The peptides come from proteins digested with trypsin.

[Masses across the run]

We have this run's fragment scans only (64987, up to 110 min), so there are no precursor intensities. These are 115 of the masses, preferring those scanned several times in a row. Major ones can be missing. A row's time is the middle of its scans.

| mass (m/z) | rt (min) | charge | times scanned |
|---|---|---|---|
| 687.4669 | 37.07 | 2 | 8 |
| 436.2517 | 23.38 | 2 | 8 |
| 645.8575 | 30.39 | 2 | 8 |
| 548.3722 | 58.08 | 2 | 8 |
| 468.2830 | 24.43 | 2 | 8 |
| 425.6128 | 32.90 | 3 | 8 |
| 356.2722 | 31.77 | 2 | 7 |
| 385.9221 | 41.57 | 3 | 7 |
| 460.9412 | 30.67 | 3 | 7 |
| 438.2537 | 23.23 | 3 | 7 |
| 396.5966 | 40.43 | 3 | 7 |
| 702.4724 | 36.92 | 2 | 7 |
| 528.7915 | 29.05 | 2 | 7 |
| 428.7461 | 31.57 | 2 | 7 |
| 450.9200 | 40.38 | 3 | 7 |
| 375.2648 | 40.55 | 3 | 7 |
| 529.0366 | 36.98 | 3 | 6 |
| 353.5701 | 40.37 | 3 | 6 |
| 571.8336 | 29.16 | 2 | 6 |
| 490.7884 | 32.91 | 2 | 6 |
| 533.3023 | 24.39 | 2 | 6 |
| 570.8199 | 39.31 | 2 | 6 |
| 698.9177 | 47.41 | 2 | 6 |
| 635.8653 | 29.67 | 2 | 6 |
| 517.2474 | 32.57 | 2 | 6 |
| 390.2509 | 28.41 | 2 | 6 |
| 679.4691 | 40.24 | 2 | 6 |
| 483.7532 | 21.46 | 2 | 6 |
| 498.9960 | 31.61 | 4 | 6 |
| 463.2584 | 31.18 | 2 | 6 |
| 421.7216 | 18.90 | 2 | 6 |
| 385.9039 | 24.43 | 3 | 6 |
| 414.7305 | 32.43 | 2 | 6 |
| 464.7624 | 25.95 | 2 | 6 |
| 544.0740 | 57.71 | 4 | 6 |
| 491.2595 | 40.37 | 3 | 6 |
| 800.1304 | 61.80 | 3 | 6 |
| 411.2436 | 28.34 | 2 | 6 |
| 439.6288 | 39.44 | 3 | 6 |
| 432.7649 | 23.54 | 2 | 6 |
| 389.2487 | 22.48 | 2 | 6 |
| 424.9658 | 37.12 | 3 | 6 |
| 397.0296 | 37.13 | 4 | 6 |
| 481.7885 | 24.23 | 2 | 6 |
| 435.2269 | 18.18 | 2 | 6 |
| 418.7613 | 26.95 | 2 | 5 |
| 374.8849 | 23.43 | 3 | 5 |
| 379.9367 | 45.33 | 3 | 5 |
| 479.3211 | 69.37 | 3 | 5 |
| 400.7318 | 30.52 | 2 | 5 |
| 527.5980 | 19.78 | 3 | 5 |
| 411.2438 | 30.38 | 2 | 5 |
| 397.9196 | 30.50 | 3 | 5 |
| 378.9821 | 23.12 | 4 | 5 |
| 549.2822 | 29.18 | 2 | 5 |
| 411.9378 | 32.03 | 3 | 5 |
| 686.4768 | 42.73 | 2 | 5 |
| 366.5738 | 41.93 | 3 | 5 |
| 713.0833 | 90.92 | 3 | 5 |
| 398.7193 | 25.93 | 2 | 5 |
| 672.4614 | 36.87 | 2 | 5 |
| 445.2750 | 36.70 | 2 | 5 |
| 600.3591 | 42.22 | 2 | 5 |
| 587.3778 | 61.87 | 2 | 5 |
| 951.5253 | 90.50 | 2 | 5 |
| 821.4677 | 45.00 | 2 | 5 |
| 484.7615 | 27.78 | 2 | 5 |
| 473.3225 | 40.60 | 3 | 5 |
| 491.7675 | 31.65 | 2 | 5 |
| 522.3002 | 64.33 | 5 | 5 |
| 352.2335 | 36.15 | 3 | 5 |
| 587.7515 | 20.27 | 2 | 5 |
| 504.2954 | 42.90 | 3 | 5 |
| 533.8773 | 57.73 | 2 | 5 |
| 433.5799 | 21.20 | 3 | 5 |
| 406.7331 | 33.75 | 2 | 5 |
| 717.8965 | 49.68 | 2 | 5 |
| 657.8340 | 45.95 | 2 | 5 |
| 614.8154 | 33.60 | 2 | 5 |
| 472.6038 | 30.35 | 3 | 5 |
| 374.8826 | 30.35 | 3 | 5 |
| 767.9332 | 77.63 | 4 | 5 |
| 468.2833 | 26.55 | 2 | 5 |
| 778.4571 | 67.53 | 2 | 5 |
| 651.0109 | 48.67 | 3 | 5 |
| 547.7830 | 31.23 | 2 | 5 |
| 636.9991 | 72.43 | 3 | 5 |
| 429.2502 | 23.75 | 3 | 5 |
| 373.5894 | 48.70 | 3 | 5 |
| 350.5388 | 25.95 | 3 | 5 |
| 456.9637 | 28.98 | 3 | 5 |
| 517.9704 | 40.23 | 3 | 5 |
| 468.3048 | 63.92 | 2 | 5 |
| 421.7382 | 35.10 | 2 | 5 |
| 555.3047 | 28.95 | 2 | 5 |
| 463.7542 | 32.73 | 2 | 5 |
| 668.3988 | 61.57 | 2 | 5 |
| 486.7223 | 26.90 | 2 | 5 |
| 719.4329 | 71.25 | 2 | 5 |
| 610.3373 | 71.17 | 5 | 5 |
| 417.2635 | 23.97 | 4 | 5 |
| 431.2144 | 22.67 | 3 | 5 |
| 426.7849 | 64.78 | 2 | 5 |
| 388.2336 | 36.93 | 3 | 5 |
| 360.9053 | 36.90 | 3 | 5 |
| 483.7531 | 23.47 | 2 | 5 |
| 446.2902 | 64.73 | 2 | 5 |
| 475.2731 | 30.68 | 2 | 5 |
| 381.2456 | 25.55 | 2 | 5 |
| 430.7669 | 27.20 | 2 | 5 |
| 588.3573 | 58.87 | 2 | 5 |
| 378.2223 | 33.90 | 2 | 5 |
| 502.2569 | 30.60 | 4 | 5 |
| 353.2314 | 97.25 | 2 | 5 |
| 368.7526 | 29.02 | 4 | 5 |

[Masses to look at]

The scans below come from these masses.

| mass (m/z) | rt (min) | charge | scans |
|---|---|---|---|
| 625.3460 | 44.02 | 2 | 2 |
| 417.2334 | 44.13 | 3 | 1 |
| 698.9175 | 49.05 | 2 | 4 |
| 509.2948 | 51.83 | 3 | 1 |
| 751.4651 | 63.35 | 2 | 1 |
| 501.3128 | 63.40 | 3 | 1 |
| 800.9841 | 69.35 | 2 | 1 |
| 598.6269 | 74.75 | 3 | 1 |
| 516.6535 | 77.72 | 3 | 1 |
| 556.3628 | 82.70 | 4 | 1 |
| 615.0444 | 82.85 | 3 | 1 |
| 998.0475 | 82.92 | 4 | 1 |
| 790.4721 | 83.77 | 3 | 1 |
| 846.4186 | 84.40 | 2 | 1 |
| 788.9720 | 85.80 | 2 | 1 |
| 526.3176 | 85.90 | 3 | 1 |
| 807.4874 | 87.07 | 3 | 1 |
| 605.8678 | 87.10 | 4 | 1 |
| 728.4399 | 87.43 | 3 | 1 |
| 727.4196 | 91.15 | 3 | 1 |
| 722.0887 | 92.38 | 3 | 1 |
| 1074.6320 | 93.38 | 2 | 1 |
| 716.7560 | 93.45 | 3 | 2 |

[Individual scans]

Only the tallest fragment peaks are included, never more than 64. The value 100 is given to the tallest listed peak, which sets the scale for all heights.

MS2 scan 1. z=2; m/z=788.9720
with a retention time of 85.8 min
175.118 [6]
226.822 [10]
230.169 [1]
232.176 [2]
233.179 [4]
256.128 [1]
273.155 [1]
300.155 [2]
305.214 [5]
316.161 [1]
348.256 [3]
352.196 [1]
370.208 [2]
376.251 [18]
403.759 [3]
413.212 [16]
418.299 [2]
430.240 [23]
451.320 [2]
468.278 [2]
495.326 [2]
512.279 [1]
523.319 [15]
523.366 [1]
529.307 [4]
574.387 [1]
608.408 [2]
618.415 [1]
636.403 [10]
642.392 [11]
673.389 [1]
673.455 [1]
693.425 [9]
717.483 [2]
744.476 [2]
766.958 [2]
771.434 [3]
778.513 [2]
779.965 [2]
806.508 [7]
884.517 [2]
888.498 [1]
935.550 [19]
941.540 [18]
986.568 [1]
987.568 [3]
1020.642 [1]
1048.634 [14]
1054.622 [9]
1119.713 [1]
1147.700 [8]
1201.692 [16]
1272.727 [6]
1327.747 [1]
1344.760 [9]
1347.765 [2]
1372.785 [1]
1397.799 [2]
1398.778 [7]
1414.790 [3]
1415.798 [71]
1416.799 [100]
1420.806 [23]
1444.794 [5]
Putative peptide: [+304.2071]-AFIGLELVPGTR
P(correct): 0.99
What each peak is:
- y1, 175.12
- int. PGT, 256.13
- int. GLE, 300.16
- tag ion, 305.21
- y3-NH3, 316.16
- a1, 348.26
- b1, 376.25
- y4-NH3, 413.21
- y4, 430.24
- a2, 495.33
- y5-NH3, 512.28
- b2, 523.32
- y5, 529.31
- a3, 608.41
- b3, 636.40
- y6, 642.39
- b4, 693.43
- y7, 771.43
- a5, 778.51
- precursor-H2O++, 779.97
- b5, 806.51
- y8, 884.52
- b6, 935.55
- y9, 941.54
- a7, 1020.64
- b7, 1048.63
- y10, 1054.62
- a8, 1119.71
- b8, 1147.70
- y11, 1201.69

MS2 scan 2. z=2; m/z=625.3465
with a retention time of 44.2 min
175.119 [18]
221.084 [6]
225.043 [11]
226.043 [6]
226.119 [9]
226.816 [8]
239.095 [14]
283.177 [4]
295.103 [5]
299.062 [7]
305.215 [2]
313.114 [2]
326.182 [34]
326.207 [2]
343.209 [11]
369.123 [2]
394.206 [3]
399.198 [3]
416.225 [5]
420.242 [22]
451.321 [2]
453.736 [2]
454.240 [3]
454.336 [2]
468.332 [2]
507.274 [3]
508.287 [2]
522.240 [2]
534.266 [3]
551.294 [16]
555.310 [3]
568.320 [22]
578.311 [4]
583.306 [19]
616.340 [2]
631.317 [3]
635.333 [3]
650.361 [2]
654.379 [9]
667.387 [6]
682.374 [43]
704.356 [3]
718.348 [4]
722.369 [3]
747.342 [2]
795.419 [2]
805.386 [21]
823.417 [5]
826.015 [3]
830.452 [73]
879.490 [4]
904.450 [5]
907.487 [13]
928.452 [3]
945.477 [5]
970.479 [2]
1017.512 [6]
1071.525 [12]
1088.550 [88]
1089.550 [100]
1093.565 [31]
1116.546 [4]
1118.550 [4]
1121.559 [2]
Putative peptide: [+304.2071]-DYVPQPAR
P(correct): 0.99
What each peak is:
- y1, 175.12
- int. PQ, 226.12
- tag ion, 305.22
- y3-NH3, 326.18
- y3, 343.21
- int. PQPA, 394.21
- b1, 420.24
- y4-NH3, 454.24
- y5-NH3, 551.29
- a2, 555.31
- y5, 568.32
- b2, 583.31
- precursor-H2O++, 616.34
- y6-NH3, 650.36
- a3, 654.38
- y6, 667.39
- b3, 682.37
- y7, 830.45
- a5, 879.49
- b5, 907.49

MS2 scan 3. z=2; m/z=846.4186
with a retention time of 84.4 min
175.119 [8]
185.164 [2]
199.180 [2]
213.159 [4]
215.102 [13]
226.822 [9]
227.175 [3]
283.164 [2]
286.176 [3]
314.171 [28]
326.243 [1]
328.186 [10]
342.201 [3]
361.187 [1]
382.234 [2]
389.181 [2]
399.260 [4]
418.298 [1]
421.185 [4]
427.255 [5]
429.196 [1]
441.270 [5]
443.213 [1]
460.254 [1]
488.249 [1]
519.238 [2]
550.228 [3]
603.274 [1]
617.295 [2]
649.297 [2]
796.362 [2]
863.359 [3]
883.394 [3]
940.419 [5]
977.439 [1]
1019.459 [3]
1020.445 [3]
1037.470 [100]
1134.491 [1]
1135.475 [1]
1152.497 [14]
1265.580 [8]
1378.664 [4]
Putative peptide: VDVLLDPGSFVEMDR
P(correct): 0.99
What each peak is:
- y1, 175.12
- int. VL-CO, 185.16
- int. LL-CO, 199.18
- int. VL, 213.16
- b2, 215.10
- int. LL, 227.18
- a3, 286.18
- b3, 314.17
- int. VLL, 326.24
- int. DVL, 328.19
- int. LLD, 342.20
- int. PGSF, 389.18
- a4, 399.26
- y3, 421.19
- b4, 427.26
- int. DVLL, 441.27
- int. PGSFV, 488.25
- y9++, 519.24
- y4, 550.23
- int. PGSFVE, 617.30
- y5, 649.30
- y6, 796.36
- y7, 883.39
- y8, 940.42
- y9-H2O, 1019.46
- y9-NH3, 1020.45
- y9, 1037.47
- y10-H2O, 1134.49
- y10-NH3, 1135.48
- y10, 1152.50
- y11, 1265.58
- y12, 1378.66

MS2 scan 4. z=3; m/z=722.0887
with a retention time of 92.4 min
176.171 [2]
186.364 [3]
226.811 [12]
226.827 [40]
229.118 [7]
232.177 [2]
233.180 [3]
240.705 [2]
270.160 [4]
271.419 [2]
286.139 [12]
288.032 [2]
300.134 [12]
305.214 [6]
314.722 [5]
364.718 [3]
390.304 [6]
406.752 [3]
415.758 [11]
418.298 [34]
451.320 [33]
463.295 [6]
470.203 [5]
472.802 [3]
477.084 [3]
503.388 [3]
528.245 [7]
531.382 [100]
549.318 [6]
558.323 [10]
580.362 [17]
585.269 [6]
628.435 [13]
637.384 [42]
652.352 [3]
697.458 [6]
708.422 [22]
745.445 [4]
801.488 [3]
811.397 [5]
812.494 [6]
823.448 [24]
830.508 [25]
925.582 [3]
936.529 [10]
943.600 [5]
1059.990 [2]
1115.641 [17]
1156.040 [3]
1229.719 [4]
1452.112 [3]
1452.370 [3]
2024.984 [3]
Putative peptide: [+304.2071]-LLPW[+15.9949]IDGLLDAGEK[+304.2071]
P(correct): 0.90
What each peak is:
- int. ID, 229.12
- int. IDG, 286.14
- int. PW[+15.9949], 300.13
- tag ion, 305.21
- a1, 390.30
- b1, 418.30
- y1, 451.32
- a2, 503.39
- int. PW[+15.9949]ID, 528.25
- b2, 531.38
- y2, 580.36
- int. PW[+15.9949]IDG, 585.27
- b3, 628.44
- y3, 637.38
- y4, 708.42
- b4-H2O, 812.49
- y5, 823.45
- b4, 830.51
- b5-H2O, 925.58
- y6, 936.53
- b5, 943.60
- b7, 1115.64

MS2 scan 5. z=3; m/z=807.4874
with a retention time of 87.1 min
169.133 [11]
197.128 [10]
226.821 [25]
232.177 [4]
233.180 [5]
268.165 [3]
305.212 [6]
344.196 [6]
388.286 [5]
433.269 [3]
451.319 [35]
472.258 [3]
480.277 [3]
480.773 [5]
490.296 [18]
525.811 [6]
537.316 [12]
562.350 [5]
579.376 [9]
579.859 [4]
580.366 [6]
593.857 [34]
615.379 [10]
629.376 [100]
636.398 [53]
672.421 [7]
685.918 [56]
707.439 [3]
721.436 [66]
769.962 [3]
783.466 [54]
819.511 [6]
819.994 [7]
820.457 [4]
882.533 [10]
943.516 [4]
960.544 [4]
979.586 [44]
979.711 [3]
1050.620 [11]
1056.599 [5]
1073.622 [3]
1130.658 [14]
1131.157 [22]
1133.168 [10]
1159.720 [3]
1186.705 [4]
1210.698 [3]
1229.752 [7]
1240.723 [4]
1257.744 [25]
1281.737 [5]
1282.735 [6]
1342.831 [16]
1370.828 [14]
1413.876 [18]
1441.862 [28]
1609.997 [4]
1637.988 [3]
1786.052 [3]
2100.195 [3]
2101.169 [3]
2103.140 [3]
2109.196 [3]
Putative peptide: [+304.2071]-QLREELLAIAPVFGQK[+304.2071]
P(correct): 0.99
What each peak is:
- int. PV-CO, 169.13
- int. PV, 197.13
- int. APV, 268.17
- tag ion, 305.21
- int. PVF, 344.20
- b1, 433.27
- y1, 451.32
- b5-NH3++, 472.26
- b5++, 480.77
- y6++, 490.30
- y7++, 525.81
- b6++, 537.32
- y2-NH3, 562.35
- y2, 579.38
- b7++, 593.86
- b8++, 629.38
- y3, 636.40
- b9++, 685.92
- b10++, 721.44
- b11++, 769.96
- y4, 783.47
- y5, 882.53
- b5-NH3, 943.52
- b5, 960.54
- y6, 979.59
- y7, 1050.62
- b6-NH3, 1056.60
- b6, 1073.62
- b7, 1186.71
- a8, 1229.75
- b8-NH3, 1240.72
- b8, 1257.74
- a9, 1342.83
- b9, 1370.83
- a10, 1413.88
- b10, 1441.86
- a12, 1610.00
- b12, 1637.99

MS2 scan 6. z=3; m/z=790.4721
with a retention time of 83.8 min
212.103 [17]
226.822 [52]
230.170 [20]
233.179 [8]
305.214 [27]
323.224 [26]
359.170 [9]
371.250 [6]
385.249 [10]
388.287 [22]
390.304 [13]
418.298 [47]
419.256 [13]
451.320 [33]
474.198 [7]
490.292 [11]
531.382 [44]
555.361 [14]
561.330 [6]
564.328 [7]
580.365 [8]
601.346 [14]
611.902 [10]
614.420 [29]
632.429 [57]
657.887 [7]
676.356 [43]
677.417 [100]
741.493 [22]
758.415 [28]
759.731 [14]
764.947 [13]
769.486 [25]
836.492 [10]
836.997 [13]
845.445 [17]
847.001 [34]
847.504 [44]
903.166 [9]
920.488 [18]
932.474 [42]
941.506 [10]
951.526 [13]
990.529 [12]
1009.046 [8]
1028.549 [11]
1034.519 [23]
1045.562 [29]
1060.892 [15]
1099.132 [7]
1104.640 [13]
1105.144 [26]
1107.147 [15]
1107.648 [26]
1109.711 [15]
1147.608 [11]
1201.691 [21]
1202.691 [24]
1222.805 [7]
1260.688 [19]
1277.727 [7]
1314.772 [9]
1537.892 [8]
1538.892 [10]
Putative peptide: [+304.2071]-NAADIMNLLK[+304.2071]PEK[+304.2071]
P(correct): 0.99
What each peak is:
- tag ion, 305.21
- b1, 419.26
- y1, 451.32
- int. DIMN, 474.20
- b2, 490.29
- y4++, 555.36
- b3, 561.33
- y2, 580.37
- y5++, 611.90
- b4, 676.36
- y3, 677.42
- b10++, 847.00
- b10++ isotope, 847.50
- b6, 920.49
- b12-NH3++, 951.53
- b7, 1034.52
- y4, 1109.71
- b8, 1147.61
- y5, 1222.81
- b9, 1260.69

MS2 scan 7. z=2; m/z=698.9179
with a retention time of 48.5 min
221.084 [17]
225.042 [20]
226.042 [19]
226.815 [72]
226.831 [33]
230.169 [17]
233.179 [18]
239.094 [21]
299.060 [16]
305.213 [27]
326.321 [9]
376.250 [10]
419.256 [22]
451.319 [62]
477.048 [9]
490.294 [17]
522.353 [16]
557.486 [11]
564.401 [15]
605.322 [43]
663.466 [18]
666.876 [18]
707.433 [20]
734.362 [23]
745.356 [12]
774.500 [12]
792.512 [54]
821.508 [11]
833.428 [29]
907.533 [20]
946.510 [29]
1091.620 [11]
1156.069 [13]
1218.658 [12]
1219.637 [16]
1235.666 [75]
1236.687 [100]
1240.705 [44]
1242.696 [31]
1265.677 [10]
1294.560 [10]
Putative peptide: [+304.2071]-NAN[+0.9840]EVLK[+304.2071]
P(correct): 0.99
What each peak is:
- tag ion, 305.21
- b1, 419.26
- y1, 451.32
- b2, 490.29
- y2, 564.40
- b3, 605.32
- y3, 663.47
- b4, 734.36
- y4-H2O, 774.50
- y4, 792.51
- b5, 833.43
- y5, 907.53
- b6, 946.51

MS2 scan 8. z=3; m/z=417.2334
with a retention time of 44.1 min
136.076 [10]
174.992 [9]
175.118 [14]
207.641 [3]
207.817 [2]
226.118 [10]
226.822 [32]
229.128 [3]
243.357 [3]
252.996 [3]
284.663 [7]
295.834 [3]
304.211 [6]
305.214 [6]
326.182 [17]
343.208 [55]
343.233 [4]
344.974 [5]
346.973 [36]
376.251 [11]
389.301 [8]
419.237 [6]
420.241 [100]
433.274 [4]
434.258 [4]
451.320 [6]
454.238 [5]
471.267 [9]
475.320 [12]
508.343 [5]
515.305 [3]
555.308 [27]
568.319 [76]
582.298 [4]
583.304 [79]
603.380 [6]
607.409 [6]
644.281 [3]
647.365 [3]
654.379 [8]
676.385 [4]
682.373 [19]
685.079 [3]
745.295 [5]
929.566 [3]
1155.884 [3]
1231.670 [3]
The same neutral mass as scan 2, at another charge and at about the same time. The peaks in common include that scan's b1, b2, b3, y1, y3 and y5.
Putative peptide: [+304.2071]-DYVPQPAR
P(correct): 0.99
What each peak is:
- imm(Y), 136.08
- y1, 175.12
- int. PQ, 226.12
- y2-NH3, 229.13
- y5++, 284.66
- tag ion, 305.21
- y3-NH3, 326.18
- y3, 343.21
- b1, 420.24
- y4-NH3, 454.24
- y4, 471.27
- a2, 555.31
- y5, 568.32
- b2, 583.30
- a3, 654.38
- b3, 682.37

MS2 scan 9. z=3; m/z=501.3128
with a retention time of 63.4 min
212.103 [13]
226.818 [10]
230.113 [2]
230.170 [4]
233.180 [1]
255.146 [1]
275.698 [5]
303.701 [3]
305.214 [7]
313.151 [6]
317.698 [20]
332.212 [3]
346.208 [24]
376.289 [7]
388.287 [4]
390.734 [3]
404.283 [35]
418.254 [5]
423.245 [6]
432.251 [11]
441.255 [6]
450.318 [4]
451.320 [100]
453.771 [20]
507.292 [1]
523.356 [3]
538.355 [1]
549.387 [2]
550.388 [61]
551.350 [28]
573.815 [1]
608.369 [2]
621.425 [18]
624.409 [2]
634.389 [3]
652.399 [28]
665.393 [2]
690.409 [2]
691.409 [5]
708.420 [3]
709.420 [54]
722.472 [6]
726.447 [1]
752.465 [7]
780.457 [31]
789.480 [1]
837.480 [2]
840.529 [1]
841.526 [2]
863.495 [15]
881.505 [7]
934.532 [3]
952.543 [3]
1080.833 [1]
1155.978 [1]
Putative peptide: [+304.2071]-VFTGATAVK[+304.2071]
P(correct): 0.99
What each peak is:
- int. TGA-H2O, 212.10
- int. TGA, 230.11
- y2++, 275.70
- tag ion, 305.21
- a1, 376.29
- b1, 404.28
- y1, 451.32
- a2, 523.36
- y2, 550.39
- b2, 551.35
- y3, 621.43
- a3, 624.41
- b3-H2O, 634.39
- b3, 652.40
- b4-H2O, 691.41
- b4, 709.42
- y4, 722.47
- a5, 752.47
- b5, 780.46
- b6-H2O, 863.50
- b6, 881.51
- b7-H2O, 934.53
- b7, 952.54

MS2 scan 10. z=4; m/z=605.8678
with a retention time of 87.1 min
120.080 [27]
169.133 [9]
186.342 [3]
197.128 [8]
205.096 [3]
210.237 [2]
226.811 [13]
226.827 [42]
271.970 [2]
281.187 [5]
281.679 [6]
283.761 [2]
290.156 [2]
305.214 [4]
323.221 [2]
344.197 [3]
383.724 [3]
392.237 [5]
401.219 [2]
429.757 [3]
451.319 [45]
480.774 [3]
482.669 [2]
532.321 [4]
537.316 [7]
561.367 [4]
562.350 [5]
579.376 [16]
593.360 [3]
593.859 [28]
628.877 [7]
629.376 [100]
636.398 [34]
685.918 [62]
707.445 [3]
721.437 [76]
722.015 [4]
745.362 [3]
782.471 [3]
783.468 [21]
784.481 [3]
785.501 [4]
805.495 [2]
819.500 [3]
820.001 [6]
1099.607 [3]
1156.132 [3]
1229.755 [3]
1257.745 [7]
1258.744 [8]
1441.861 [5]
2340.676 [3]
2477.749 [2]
The same neutral mass as scan 5, at another charge and at about the same time. Shared peaks include that scan's b8++, b9++, b10, b10++, y1, y2, y3 and y4.
Putative peptide: [+304.2071]-QLREELLAIAPVFGQK[+304.2071]
P(correct): 0.99
What each peak is:
- imm(F), 120.08
- int. PV-CO, 169.13
- int. PV, 197.13
- int. FG, 205.10
- y2-NH3++, 281.68
- tag ion, 305.21
- int. PVF, 344.20
- y4-NH3++, 383.72
- y4++, 392.24
- int. PVFG, 401.22
- y1, 451.32
- b5++, 480.77
- b6++, 537.32
- y2-H2O, 561.37
- y2-NH3, 562.35
- y2, 579.38
- b7++, 593.86
- b8++, 629.38
- y3, 636.40
- b9++, 685.92
- b10++, 721.44
- y4, 783.47
- b12++, 819.50
- b12++ isotope, 820.00
- a8, 1229.76
- b8, 1257.75
- b8 isotope, 1258.74
- b10, 1441.86

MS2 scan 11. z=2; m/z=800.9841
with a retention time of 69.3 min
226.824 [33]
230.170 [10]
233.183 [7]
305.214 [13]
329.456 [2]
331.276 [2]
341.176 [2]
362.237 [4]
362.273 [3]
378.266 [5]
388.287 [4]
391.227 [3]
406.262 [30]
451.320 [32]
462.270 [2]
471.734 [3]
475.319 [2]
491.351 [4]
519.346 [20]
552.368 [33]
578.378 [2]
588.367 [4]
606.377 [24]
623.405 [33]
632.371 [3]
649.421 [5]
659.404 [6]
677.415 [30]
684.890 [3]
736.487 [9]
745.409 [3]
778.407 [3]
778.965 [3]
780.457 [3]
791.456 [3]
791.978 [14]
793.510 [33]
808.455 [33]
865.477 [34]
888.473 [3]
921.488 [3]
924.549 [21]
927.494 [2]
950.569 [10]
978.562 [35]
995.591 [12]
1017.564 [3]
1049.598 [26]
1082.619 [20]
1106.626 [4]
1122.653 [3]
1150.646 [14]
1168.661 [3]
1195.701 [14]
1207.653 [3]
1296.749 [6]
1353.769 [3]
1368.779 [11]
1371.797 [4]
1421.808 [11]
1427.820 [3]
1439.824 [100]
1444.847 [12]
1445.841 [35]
Putative peptide: [+304.2071]-TLSAMGLATK[+304.2071]
P(correct): 0.99
What each peak is:
- tag ion, 305.21
- a1, 378.27
- b1, 406.26
- y1, 451.32
- a2, 491.35
- b2, 519.35
- y2, 552.37
- a3, 578.38
- b3-H2O, 588.37
- b3, 606.38
- y3, 623.41
- a4, 649.42
- b4-H2O, 659.40
- b4, 677.42
- y4, 736.49
- a5, 780.46
- precursor-H2O++, 791.98
- y5, 793.51
- b5, 808.46
- b6, 865.48
- y6, 924.55
- a7, 950.57
- b7, 978.56
- y7, 995.59
- b8, 1049.60
- y8, 1082.62
- a9, 1122.65
- b9, 1150.65
- y9, 1195.70

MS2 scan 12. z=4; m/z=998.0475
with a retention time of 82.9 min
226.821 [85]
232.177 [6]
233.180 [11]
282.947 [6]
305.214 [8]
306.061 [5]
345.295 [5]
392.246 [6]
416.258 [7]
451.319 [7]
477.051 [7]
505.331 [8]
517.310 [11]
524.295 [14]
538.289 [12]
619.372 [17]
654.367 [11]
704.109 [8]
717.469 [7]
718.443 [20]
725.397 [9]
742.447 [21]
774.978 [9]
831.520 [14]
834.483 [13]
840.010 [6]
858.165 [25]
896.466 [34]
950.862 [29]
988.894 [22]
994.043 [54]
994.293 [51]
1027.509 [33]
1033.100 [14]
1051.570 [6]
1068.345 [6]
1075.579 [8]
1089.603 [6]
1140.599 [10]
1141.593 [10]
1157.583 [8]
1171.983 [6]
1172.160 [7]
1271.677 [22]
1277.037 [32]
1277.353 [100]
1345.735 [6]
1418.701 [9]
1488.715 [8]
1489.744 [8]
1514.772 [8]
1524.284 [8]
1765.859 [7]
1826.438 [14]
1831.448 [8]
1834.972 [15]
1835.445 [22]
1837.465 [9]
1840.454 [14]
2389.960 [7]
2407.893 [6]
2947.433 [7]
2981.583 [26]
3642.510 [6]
Putative peptide: [+304.2071]-SLNVLLGK[+304.2071]DEK[+304.2071]DFEAYNLMGNAHTLQR
P(correct): 0.99
What each peak is:
- tag ion, 305.21
- b1, 392.25
- y3, 416.26
- b2, 505.33
- y4, 517.31
- b3, 619.37
- y5, 654.37
- b11+++, 704.11
- b8++, 717.47
- b4, 718.44
- y6, 725.40
- b12+++, 742.45
- b9++, 774.98
- b5, 831.52
- b14+++, 834.48
- b15+++, 858.17
- y8, 896.47
- y9, 1027.51
- y10, 1140.60
- y10 isotope, 1141.59
- y13, 1488.72
- y21-NH3++, 1514.77
- b25-H2O++, 1834.97

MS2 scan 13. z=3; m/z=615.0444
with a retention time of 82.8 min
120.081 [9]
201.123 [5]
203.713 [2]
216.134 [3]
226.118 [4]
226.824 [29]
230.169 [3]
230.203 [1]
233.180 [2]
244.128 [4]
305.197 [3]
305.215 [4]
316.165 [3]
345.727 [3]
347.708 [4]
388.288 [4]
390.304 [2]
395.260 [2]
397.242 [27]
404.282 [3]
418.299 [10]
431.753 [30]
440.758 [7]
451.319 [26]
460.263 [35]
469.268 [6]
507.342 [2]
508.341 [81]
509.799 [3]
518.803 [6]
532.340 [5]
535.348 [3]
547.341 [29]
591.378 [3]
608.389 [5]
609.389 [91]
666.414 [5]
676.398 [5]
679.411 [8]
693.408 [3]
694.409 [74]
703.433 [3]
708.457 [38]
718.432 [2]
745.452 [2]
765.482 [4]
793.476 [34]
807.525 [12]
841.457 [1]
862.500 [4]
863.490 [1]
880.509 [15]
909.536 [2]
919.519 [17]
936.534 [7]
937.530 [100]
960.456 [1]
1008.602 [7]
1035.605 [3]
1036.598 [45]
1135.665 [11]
Putative peptide: [+304.2071]-LEFVSGVVVTGK[+304.2071]
P(correct): 0.99
What each peak is:
- imm(F), 120.08
- int. VT, 201.12
- int. VSG-H2O, 226.12
- int. VSG, 244.13
- y3++, 305.20
- tag ion, 305.22
- y4-H2O++, 345.73
- a1, 390.30
- y5-H2O++, 395.26
- b1, 418.30
- y1, 451.32
- y2, 508.34
- b2, 547.34
- y3-H2O, 591.38
- y3, 609.39
- a3, 666.41
- b3-H2O, 676.40
- b3, 694.41
- y4, 708.46
- a4, 765.48
- b4, 793.48
- y5, 807.53
- b5-H2O, 862.50
- b5, 880.51
- a6, 909.54
- b6-H2O, 919.52
- b6, 937.53
- a7, 1008.60
- b7, 1036.60
- b8, 1135.67

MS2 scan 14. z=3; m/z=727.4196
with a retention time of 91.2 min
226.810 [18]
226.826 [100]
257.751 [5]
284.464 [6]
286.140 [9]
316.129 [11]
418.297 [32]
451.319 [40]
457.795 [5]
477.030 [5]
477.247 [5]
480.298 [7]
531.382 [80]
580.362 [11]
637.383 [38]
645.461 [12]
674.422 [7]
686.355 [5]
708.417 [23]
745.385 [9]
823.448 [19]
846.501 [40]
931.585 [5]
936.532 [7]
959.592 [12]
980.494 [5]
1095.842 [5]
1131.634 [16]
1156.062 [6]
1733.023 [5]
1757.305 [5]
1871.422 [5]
Against scan 4, this peptide measures about 15.99 Da heavier. Shared peaks include scan 4's b1, b2, y1, y2, y3, y4, y5 and y6. Shifted by that mass: scan 4's b4 to 846.50, b5 to 959.59, b7 to 1131.63.
Putative peptide: [+304.2071]-LLPW[+31.9898]IDGLLDAGEK[+304.2071]
P(correct): 0.90
What each peak is:
- int. IDG, 286.14
- int. PW[+31.9898], 316.13
- b1, 418.30
- y1, 451.32
- b2, 531.38
- y2, 580.36
- y3, 637.38
- y4, 708.42
- y5, 823.45
- b4, 846.50
- y6, 936.53
- b5, 959.59
- b7, 1131.63

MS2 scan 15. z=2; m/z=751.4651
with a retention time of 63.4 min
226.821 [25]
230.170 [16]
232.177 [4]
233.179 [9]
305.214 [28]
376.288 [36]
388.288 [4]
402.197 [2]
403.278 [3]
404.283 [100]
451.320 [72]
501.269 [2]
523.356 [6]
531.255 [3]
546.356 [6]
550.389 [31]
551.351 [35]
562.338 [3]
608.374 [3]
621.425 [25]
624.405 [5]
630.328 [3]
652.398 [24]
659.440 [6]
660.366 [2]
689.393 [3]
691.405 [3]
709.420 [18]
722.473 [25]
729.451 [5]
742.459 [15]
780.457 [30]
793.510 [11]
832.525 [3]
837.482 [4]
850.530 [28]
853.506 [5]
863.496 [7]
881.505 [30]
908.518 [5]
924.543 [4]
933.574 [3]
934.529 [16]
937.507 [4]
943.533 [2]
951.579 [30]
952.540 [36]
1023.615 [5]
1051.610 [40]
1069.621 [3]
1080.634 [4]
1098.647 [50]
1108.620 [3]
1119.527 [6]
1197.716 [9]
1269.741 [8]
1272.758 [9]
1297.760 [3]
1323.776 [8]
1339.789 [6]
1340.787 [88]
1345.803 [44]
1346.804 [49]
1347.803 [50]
Same neutral mass as scan 9, at another charge and at about the same time. Shared peaks include scan 9's b4, b5, b6, b7, y1, y2, y3 and y4.
Putative peptide: [+304.2071]-VFTGATAVK[+304.2071]
P(correct): 0.99
What each peak is:
- tag ion, 305.21
- a1, 376.29
- b1, 404.28
- y1, 451.32
- a2, 523.36
- y2, 550.39
- b2, 551.35
- y3, 621.43
- a3, 624.41
- b3, 652.40
- b4-H2O, 691.41
- b4, 709.42
- y4, 722.47
- precursor-H2O++, 742.46
- b5, 780.46
- y5, 793.51
- y6-H2O, 832.53
- y6, 850.53
- a6, 853.51
- b6-H2O, 863.50
- b6, 881.51
- a7, 924.54
- y7-H2O, 933.57
- b7-H2O, 934.53
- y7, 951.58
- b7, 952.54
- a8, 1023.62
- b8, 1051.61
- y8-H2O, 1080.63
- y8, 1098.65

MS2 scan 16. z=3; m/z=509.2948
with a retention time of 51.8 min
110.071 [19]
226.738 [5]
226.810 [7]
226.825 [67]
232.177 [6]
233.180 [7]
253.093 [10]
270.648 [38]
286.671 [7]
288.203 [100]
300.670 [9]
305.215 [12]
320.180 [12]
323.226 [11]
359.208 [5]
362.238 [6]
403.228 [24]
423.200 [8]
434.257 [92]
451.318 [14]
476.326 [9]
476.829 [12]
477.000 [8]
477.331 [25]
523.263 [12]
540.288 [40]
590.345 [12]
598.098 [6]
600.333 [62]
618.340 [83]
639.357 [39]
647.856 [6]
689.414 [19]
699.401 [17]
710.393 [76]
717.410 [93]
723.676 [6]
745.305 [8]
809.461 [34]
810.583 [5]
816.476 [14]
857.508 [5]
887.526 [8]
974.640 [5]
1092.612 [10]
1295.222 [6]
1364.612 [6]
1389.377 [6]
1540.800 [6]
Putative peptide: [+304.2071]-EPSVVAVHDLR
P(correct): 0.99
What each peak is:
- imm(H), 110.07
- int. HD, 253.09
- y4++, 270.65
- y2, 288.20
- tag ion, 305.22
- y5++, 320.18
- y3, 403.23
- int. AVHD, 423.20
- b1, 434.26
- y4-NH3, 523.26
- y4, 540.29
- a3, 590.35
- b3-H2O, 600.33
- b3, 618.34
- y5, 639.36
- a4, 689.41
- b4-H2O, 699.40
- y6, 710.39
- b4, 717.41
- y7, 809.46
- b5, 816.48
- y10, 1092.61

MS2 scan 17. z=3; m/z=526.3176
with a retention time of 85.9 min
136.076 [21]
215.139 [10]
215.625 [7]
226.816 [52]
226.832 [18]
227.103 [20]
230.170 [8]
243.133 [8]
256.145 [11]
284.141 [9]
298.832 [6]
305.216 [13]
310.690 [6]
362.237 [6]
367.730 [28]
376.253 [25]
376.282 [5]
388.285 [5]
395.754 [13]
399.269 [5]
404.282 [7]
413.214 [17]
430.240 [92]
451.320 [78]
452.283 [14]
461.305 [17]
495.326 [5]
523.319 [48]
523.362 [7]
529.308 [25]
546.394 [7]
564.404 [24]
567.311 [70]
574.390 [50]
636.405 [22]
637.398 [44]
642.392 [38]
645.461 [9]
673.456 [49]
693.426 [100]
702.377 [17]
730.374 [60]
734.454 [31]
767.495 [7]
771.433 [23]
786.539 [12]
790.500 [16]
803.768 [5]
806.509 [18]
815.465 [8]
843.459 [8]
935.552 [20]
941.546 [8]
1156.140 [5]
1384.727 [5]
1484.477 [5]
The same neutral mass as scan 1, in a different charge state and at about the same time. Recurring here: that scan's b4, b5, b6, y4, y5, y6, y7 and y9.
Putative peptide: [+304.2071]-AFIGLELVPGTR
P(correct): 0.99
What each peak is:
- y4++, 215.63
- tag ion, 305.22
- b1, 376.25
- y4-NH3, 413.21
- y4, 430.24
- a2, 495.33
- b2, 523.32
- y5, 529.31
- b3, 636.41
- y6, 642.39
- b4, 693.43
- y7, 771.43
- b5, 806.51
- b6, 935.55
- y9, 941.55

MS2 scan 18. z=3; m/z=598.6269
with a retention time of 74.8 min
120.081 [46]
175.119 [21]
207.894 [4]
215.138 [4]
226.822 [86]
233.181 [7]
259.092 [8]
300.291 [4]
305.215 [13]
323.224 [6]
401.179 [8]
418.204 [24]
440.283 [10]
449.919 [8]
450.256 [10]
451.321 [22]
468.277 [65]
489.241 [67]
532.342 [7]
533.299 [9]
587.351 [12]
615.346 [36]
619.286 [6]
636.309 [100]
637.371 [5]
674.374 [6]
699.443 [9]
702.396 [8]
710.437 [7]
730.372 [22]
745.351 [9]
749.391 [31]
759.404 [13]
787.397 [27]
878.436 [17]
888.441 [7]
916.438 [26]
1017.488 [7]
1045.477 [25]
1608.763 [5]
Putative peptide: [+304.2071]-YFN[+0.9840]GEELFANER
P(correct): 0.99
What each peak is:
- imm(F), 120.08
- y1, 175.12
- int. EE, 259.09
- tag ion, 305.22
- y3-NH3, 401.18
- y3, 418.20
- a1, 440.28
- b1, 468.28
- y4, 489.24
- a2, 587.35
- b2, 615.35
- y5-NH3, 619.29
- y5, 636.31
- b3, 730.37
- y6, 749.39
- a4, 759.40
- b4, 787.40
- y7, 878.44
- a5, 888.44
- b5, 916.44
- a6, 1017.49
- b6, 1045.48

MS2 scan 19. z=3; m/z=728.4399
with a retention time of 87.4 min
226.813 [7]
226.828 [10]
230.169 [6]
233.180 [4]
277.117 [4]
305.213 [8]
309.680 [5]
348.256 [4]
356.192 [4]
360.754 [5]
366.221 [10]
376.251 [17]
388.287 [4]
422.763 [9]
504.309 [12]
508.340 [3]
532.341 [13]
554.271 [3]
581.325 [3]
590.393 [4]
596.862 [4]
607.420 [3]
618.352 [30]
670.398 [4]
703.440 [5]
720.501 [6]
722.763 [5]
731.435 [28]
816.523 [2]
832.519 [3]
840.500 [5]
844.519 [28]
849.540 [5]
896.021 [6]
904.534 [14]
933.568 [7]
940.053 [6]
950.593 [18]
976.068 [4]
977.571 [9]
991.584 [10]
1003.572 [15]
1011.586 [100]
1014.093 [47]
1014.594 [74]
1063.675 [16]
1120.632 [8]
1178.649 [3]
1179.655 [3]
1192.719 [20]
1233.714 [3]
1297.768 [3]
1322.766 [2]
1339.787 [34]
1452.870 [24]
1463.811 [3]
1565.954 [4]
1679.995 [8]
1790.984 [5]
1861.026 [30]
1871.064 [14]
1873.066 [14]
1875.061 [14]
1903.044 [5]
Putative peptide: [+304.2071]-AQNLLFEITELK[+304.2071]R
P(correct): 0.99
What each peak is:
- int. FE, 277.12
- tag ion, 305.21
- a1, 348.26
- int. QNL, 356.19
- y3++, 360.75
- b1, 376.25
- b2, 504.31
- y6++, 532.34
- y2-NH3, 590.39
- y7++, 596.86
- y2, 607.42
- b3, 618.35
- y8++, 670.40
- a4, 703.44
- y3, 720.50
- precursor-NH3+++, 722.76
- b4, 731.44
- a5, 816.52
- y4-NH3, 832.52
- y11++, 840.50
- b5, 844.52
- y4, 849.54
- y12-NH3++, 896.02
- y12++, 904.53
- y5-NH3, 933.57
- y5, 950.59
- b6, 991.58
- y6, 1063.68
- b7, 1120.63
- y7, 1192.72
- b8, 1233.71
- y8-NH3, 1322.77
- y8, 1339.79
- y9, 1452.87
- b10, 1463.81
- y10, 1565.95
- y11, 1680.00

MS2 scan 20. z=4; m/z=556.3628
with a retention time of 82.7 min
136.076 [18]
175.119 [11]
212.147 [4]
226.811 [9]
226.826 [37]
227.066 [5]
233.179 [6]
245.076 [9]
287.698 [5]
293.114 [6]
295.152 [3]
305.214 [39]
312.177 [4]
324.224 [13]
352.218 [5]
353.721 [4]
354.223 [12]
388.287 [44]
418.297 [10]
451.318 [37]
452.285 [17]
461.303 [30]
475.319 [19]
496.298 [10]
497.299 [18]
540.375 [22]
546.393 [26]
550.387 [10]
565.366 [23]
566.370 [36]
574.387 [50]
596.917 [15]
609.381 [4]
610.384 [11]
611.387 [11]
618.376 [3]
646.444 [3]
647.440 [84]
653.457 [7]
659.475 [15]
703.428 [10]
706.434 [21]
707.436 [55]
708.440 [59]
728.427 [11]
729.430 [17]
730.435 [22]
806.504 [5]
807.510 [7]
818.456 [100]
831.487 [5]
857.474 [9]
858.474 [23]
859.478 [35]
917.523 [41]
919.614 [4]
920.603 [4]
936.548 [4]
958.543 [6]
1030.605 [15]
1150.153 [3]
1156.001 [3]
Putative peptide: [+304.2071]-LGVEDVLLK[+304.2071]PVK[+304.2071]
P(correct): 0.99
What each peak is:
- tag ion, 305.21
- y3++, 324.22
- b1, 418.30
- y1, 451.32
- b2, 475.32
- y4++, 540.38
- a3, 546.39
- y2, 550.39
- b3, 574.39
- y5++, 596.92
- y3, 647.44
- y6++, 653.46
- int. LLK[+304.2071], 659.48
- b4, 703.43
- b5, 818.46
- b6, 917.52
- b7, 1030.61

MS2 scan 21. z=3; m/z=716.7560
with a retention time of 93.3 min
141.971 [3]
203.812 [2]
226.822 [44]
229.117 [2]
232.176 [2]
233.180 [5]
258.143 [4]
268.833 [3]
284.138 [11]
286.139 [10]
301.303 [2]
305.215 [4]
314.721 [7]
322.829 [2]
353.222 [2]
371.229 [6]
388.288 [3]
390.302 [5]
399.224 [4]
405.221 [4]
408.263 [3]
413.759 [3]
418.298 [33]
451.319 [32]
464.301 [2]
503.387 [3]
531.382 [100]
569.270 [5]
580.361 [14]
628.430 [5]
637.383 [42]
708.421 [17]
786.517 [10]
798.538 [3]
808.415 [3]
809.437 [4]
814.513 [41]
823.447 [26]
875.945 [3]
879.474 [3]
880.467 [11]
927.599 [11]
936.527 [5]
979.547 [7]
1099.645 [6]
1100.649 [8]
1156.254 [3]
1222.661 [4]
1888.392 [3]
Against scan 4, this peptide measures about 16.00 Da lighter. Shared peaks include scan 4's b2, b3, y1, y2, y3, y4, y5 and y6. Shifted by that mass: that scan's b4 to 814.51, b5 to 927.60, b7 to 1099.65.
Putative peptide: [+304.2071]-LLPWIDGLLDAGEK[+304.2071]
P(correct): 0.99
What each peak is:
- int. ID, 229.12
- int. PW, 284.14
- int. IDG, 286.14
- tag ion, 305.22
- a1, 390.30
- int. IDGL, 399.22
- b1, 418.30
- y1, 451.32
- a2, 503.39
- b2, 531.38
- int. PWIDG, 569.27
- y2, 580.36
- b3, 628.43
- y3, 637.38
- y4, 708.42
- a4, 786.52
- y12++, 809.44
- b4, 814.51
- y5, 823.45
- b5, 927.60
- y6, 936.53
- b7, 1099.65
- b7 isotope, 1100.65

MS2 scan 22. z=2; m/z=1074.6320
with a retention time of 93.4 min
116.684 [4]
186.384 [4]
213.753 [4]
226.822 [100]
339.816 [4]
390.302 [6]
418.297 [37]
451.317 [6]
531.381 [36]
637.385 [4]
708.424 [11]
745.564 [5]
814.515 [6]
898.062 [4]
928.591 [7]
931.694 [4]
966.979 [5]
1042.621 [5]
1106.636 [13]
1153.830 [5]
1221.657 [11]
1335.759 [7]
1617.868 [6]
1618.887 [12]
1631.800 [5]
The same neutral mass as scan 21, in a different charge state and at about the same time. Recurring here: scan 21's b1, b2, b4, y1, y3 and y4.
Putative peptide: [+304.2071]-LLPWIDGLLDAGEK[+304.2071]
P(correct): 0.99
What each peak is:
- a1, 390.30
- b1, 418.30
- y1, 451.32
- b2, 531.38
- y3, 637.39
- y4, 708.42
- b4, 814.52
- b6, 1042.62
- y8, 1106.64
- y9, 1221.66
- y12, 1617.87

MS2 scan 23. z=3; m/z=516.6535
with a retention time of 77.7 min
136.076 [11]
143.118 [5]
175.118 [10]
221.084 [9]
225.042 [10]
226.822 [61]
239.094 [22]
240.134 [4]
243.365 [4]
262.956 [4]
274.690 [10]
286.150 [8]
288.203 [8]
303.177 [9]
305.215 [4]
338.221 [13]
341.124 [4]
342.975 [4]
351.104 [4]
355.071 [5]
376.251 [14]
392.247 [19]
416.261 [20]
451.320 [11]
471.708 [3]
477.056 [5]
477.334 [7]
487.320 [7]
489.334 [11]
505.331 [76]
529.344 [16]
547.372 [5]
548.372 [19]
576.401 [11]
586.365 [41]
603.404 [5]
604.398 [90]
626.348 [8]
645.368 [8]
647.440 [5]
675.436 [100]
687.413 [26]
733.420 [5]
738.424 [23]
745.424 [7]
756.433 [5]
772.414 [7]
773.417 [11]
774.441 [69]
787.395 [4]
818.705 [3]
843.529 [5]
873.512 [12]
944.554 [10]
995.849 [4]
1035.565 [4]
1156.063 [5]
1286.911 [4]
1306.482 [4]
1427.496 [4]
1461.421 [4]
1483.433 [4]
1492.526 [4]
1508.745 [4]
Putative peptide: [+304.2071]-SLVAVSTGLLQR
P(correct): 0.99
What each peak is:
- y1, 175.12
- y2-NH3, 286.15
- y2, 303.18
- tag ion, 305.22
- b1, 392.25
- y3, 416.26
- a2, 477.33
- b2-H2O, 487.32
- b2, 505.33
- y4, 529.34
- a3, 576.40
- y5, 586.37
- b3, 604.40
- a4, 647.44
- b4, 675.44
- y6, 687.41
- y7-H2O, 756.43
- y7, 774.44
- b6-H2O, 843.53
- y8, 873.51
- y9, 944.55

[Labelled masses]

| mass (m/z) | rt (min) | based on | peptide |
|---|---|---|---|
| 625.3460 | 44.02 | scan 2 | [+304.2071]-DYVPQPAR |
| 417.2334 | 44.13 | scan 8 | [+304.2071]-DYVPQPAR |
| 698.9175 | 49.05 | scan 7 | [+304.2071]-NAN[+0.9840]EVLK[+304.2071] |
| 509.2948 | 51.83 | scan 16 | [+304.2071]-EPSVVAVHDLR |
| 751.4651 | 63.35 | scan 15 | [+304.2071]-VFTGATAVK[+304.2071] |
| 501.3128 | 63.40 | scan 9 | [+304.2071]-VFTGATAVK[+304.2071] |
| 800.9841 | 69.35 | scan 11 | [+304.2071]-TLSAMGLATK[+304.2071] |
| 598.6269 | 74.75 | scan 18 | [+304.2071]-YFN[+0.9840]GEELFANER |
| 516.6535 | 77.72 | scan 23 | [+304.2071]-SLVAVSTGLLQR |
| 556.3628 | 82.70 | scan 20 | [+304.2071]-LGVEDVLLK[+304.2071]PVK[+304.2071] |
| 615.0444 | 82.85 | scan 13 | [+304.2071]-LEFVSGVVVTGK[+304.2071] |
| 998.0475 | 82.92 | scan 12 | [+304.2071]-SLNVLLGK[+304.2071]DEK[+304.2071]DFEAYNLMGNAHTLQR |
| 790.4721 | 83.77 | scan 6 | [+304.2071]-NAADIMNLLK[+304.2071]PEK[+304.2071] |
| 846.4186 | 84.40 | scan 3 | VDVLLDPGSFVEMDR |
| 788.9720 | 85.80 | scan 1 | [+304.2071]-AFIGLELVPGTR |
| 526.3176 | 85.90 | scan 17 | [+304.2071]-AFIGLELVPGTR |
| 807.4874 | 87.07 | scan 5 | [+304.2071]-QLREELLAIAPVFGQK[+304.2071] |
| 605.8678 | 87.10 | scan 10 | [+304.2071]-QLREELLAIAPVFGQK[+304.2071] |
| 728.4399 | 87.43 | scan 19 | [+304.2071]-AQNLLFEITELK[+304.2071]R |
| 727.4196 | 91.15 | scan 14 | [+304.2071]-LLPW[+31.9898]IDGLLDAGEK[+304.2071] |
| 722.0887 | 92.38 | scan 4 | [+304.2071]-LLPW[+15.9949]IDGLLDAGEK[+304.2071] |
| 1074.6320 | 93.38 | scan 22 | [+304.2071]-LLPWIDGLLDAGEK[+304.2071] |
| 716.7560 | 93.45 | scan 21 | [+304.2071]-LLPWIDGLLDAGEK[+304.2071] |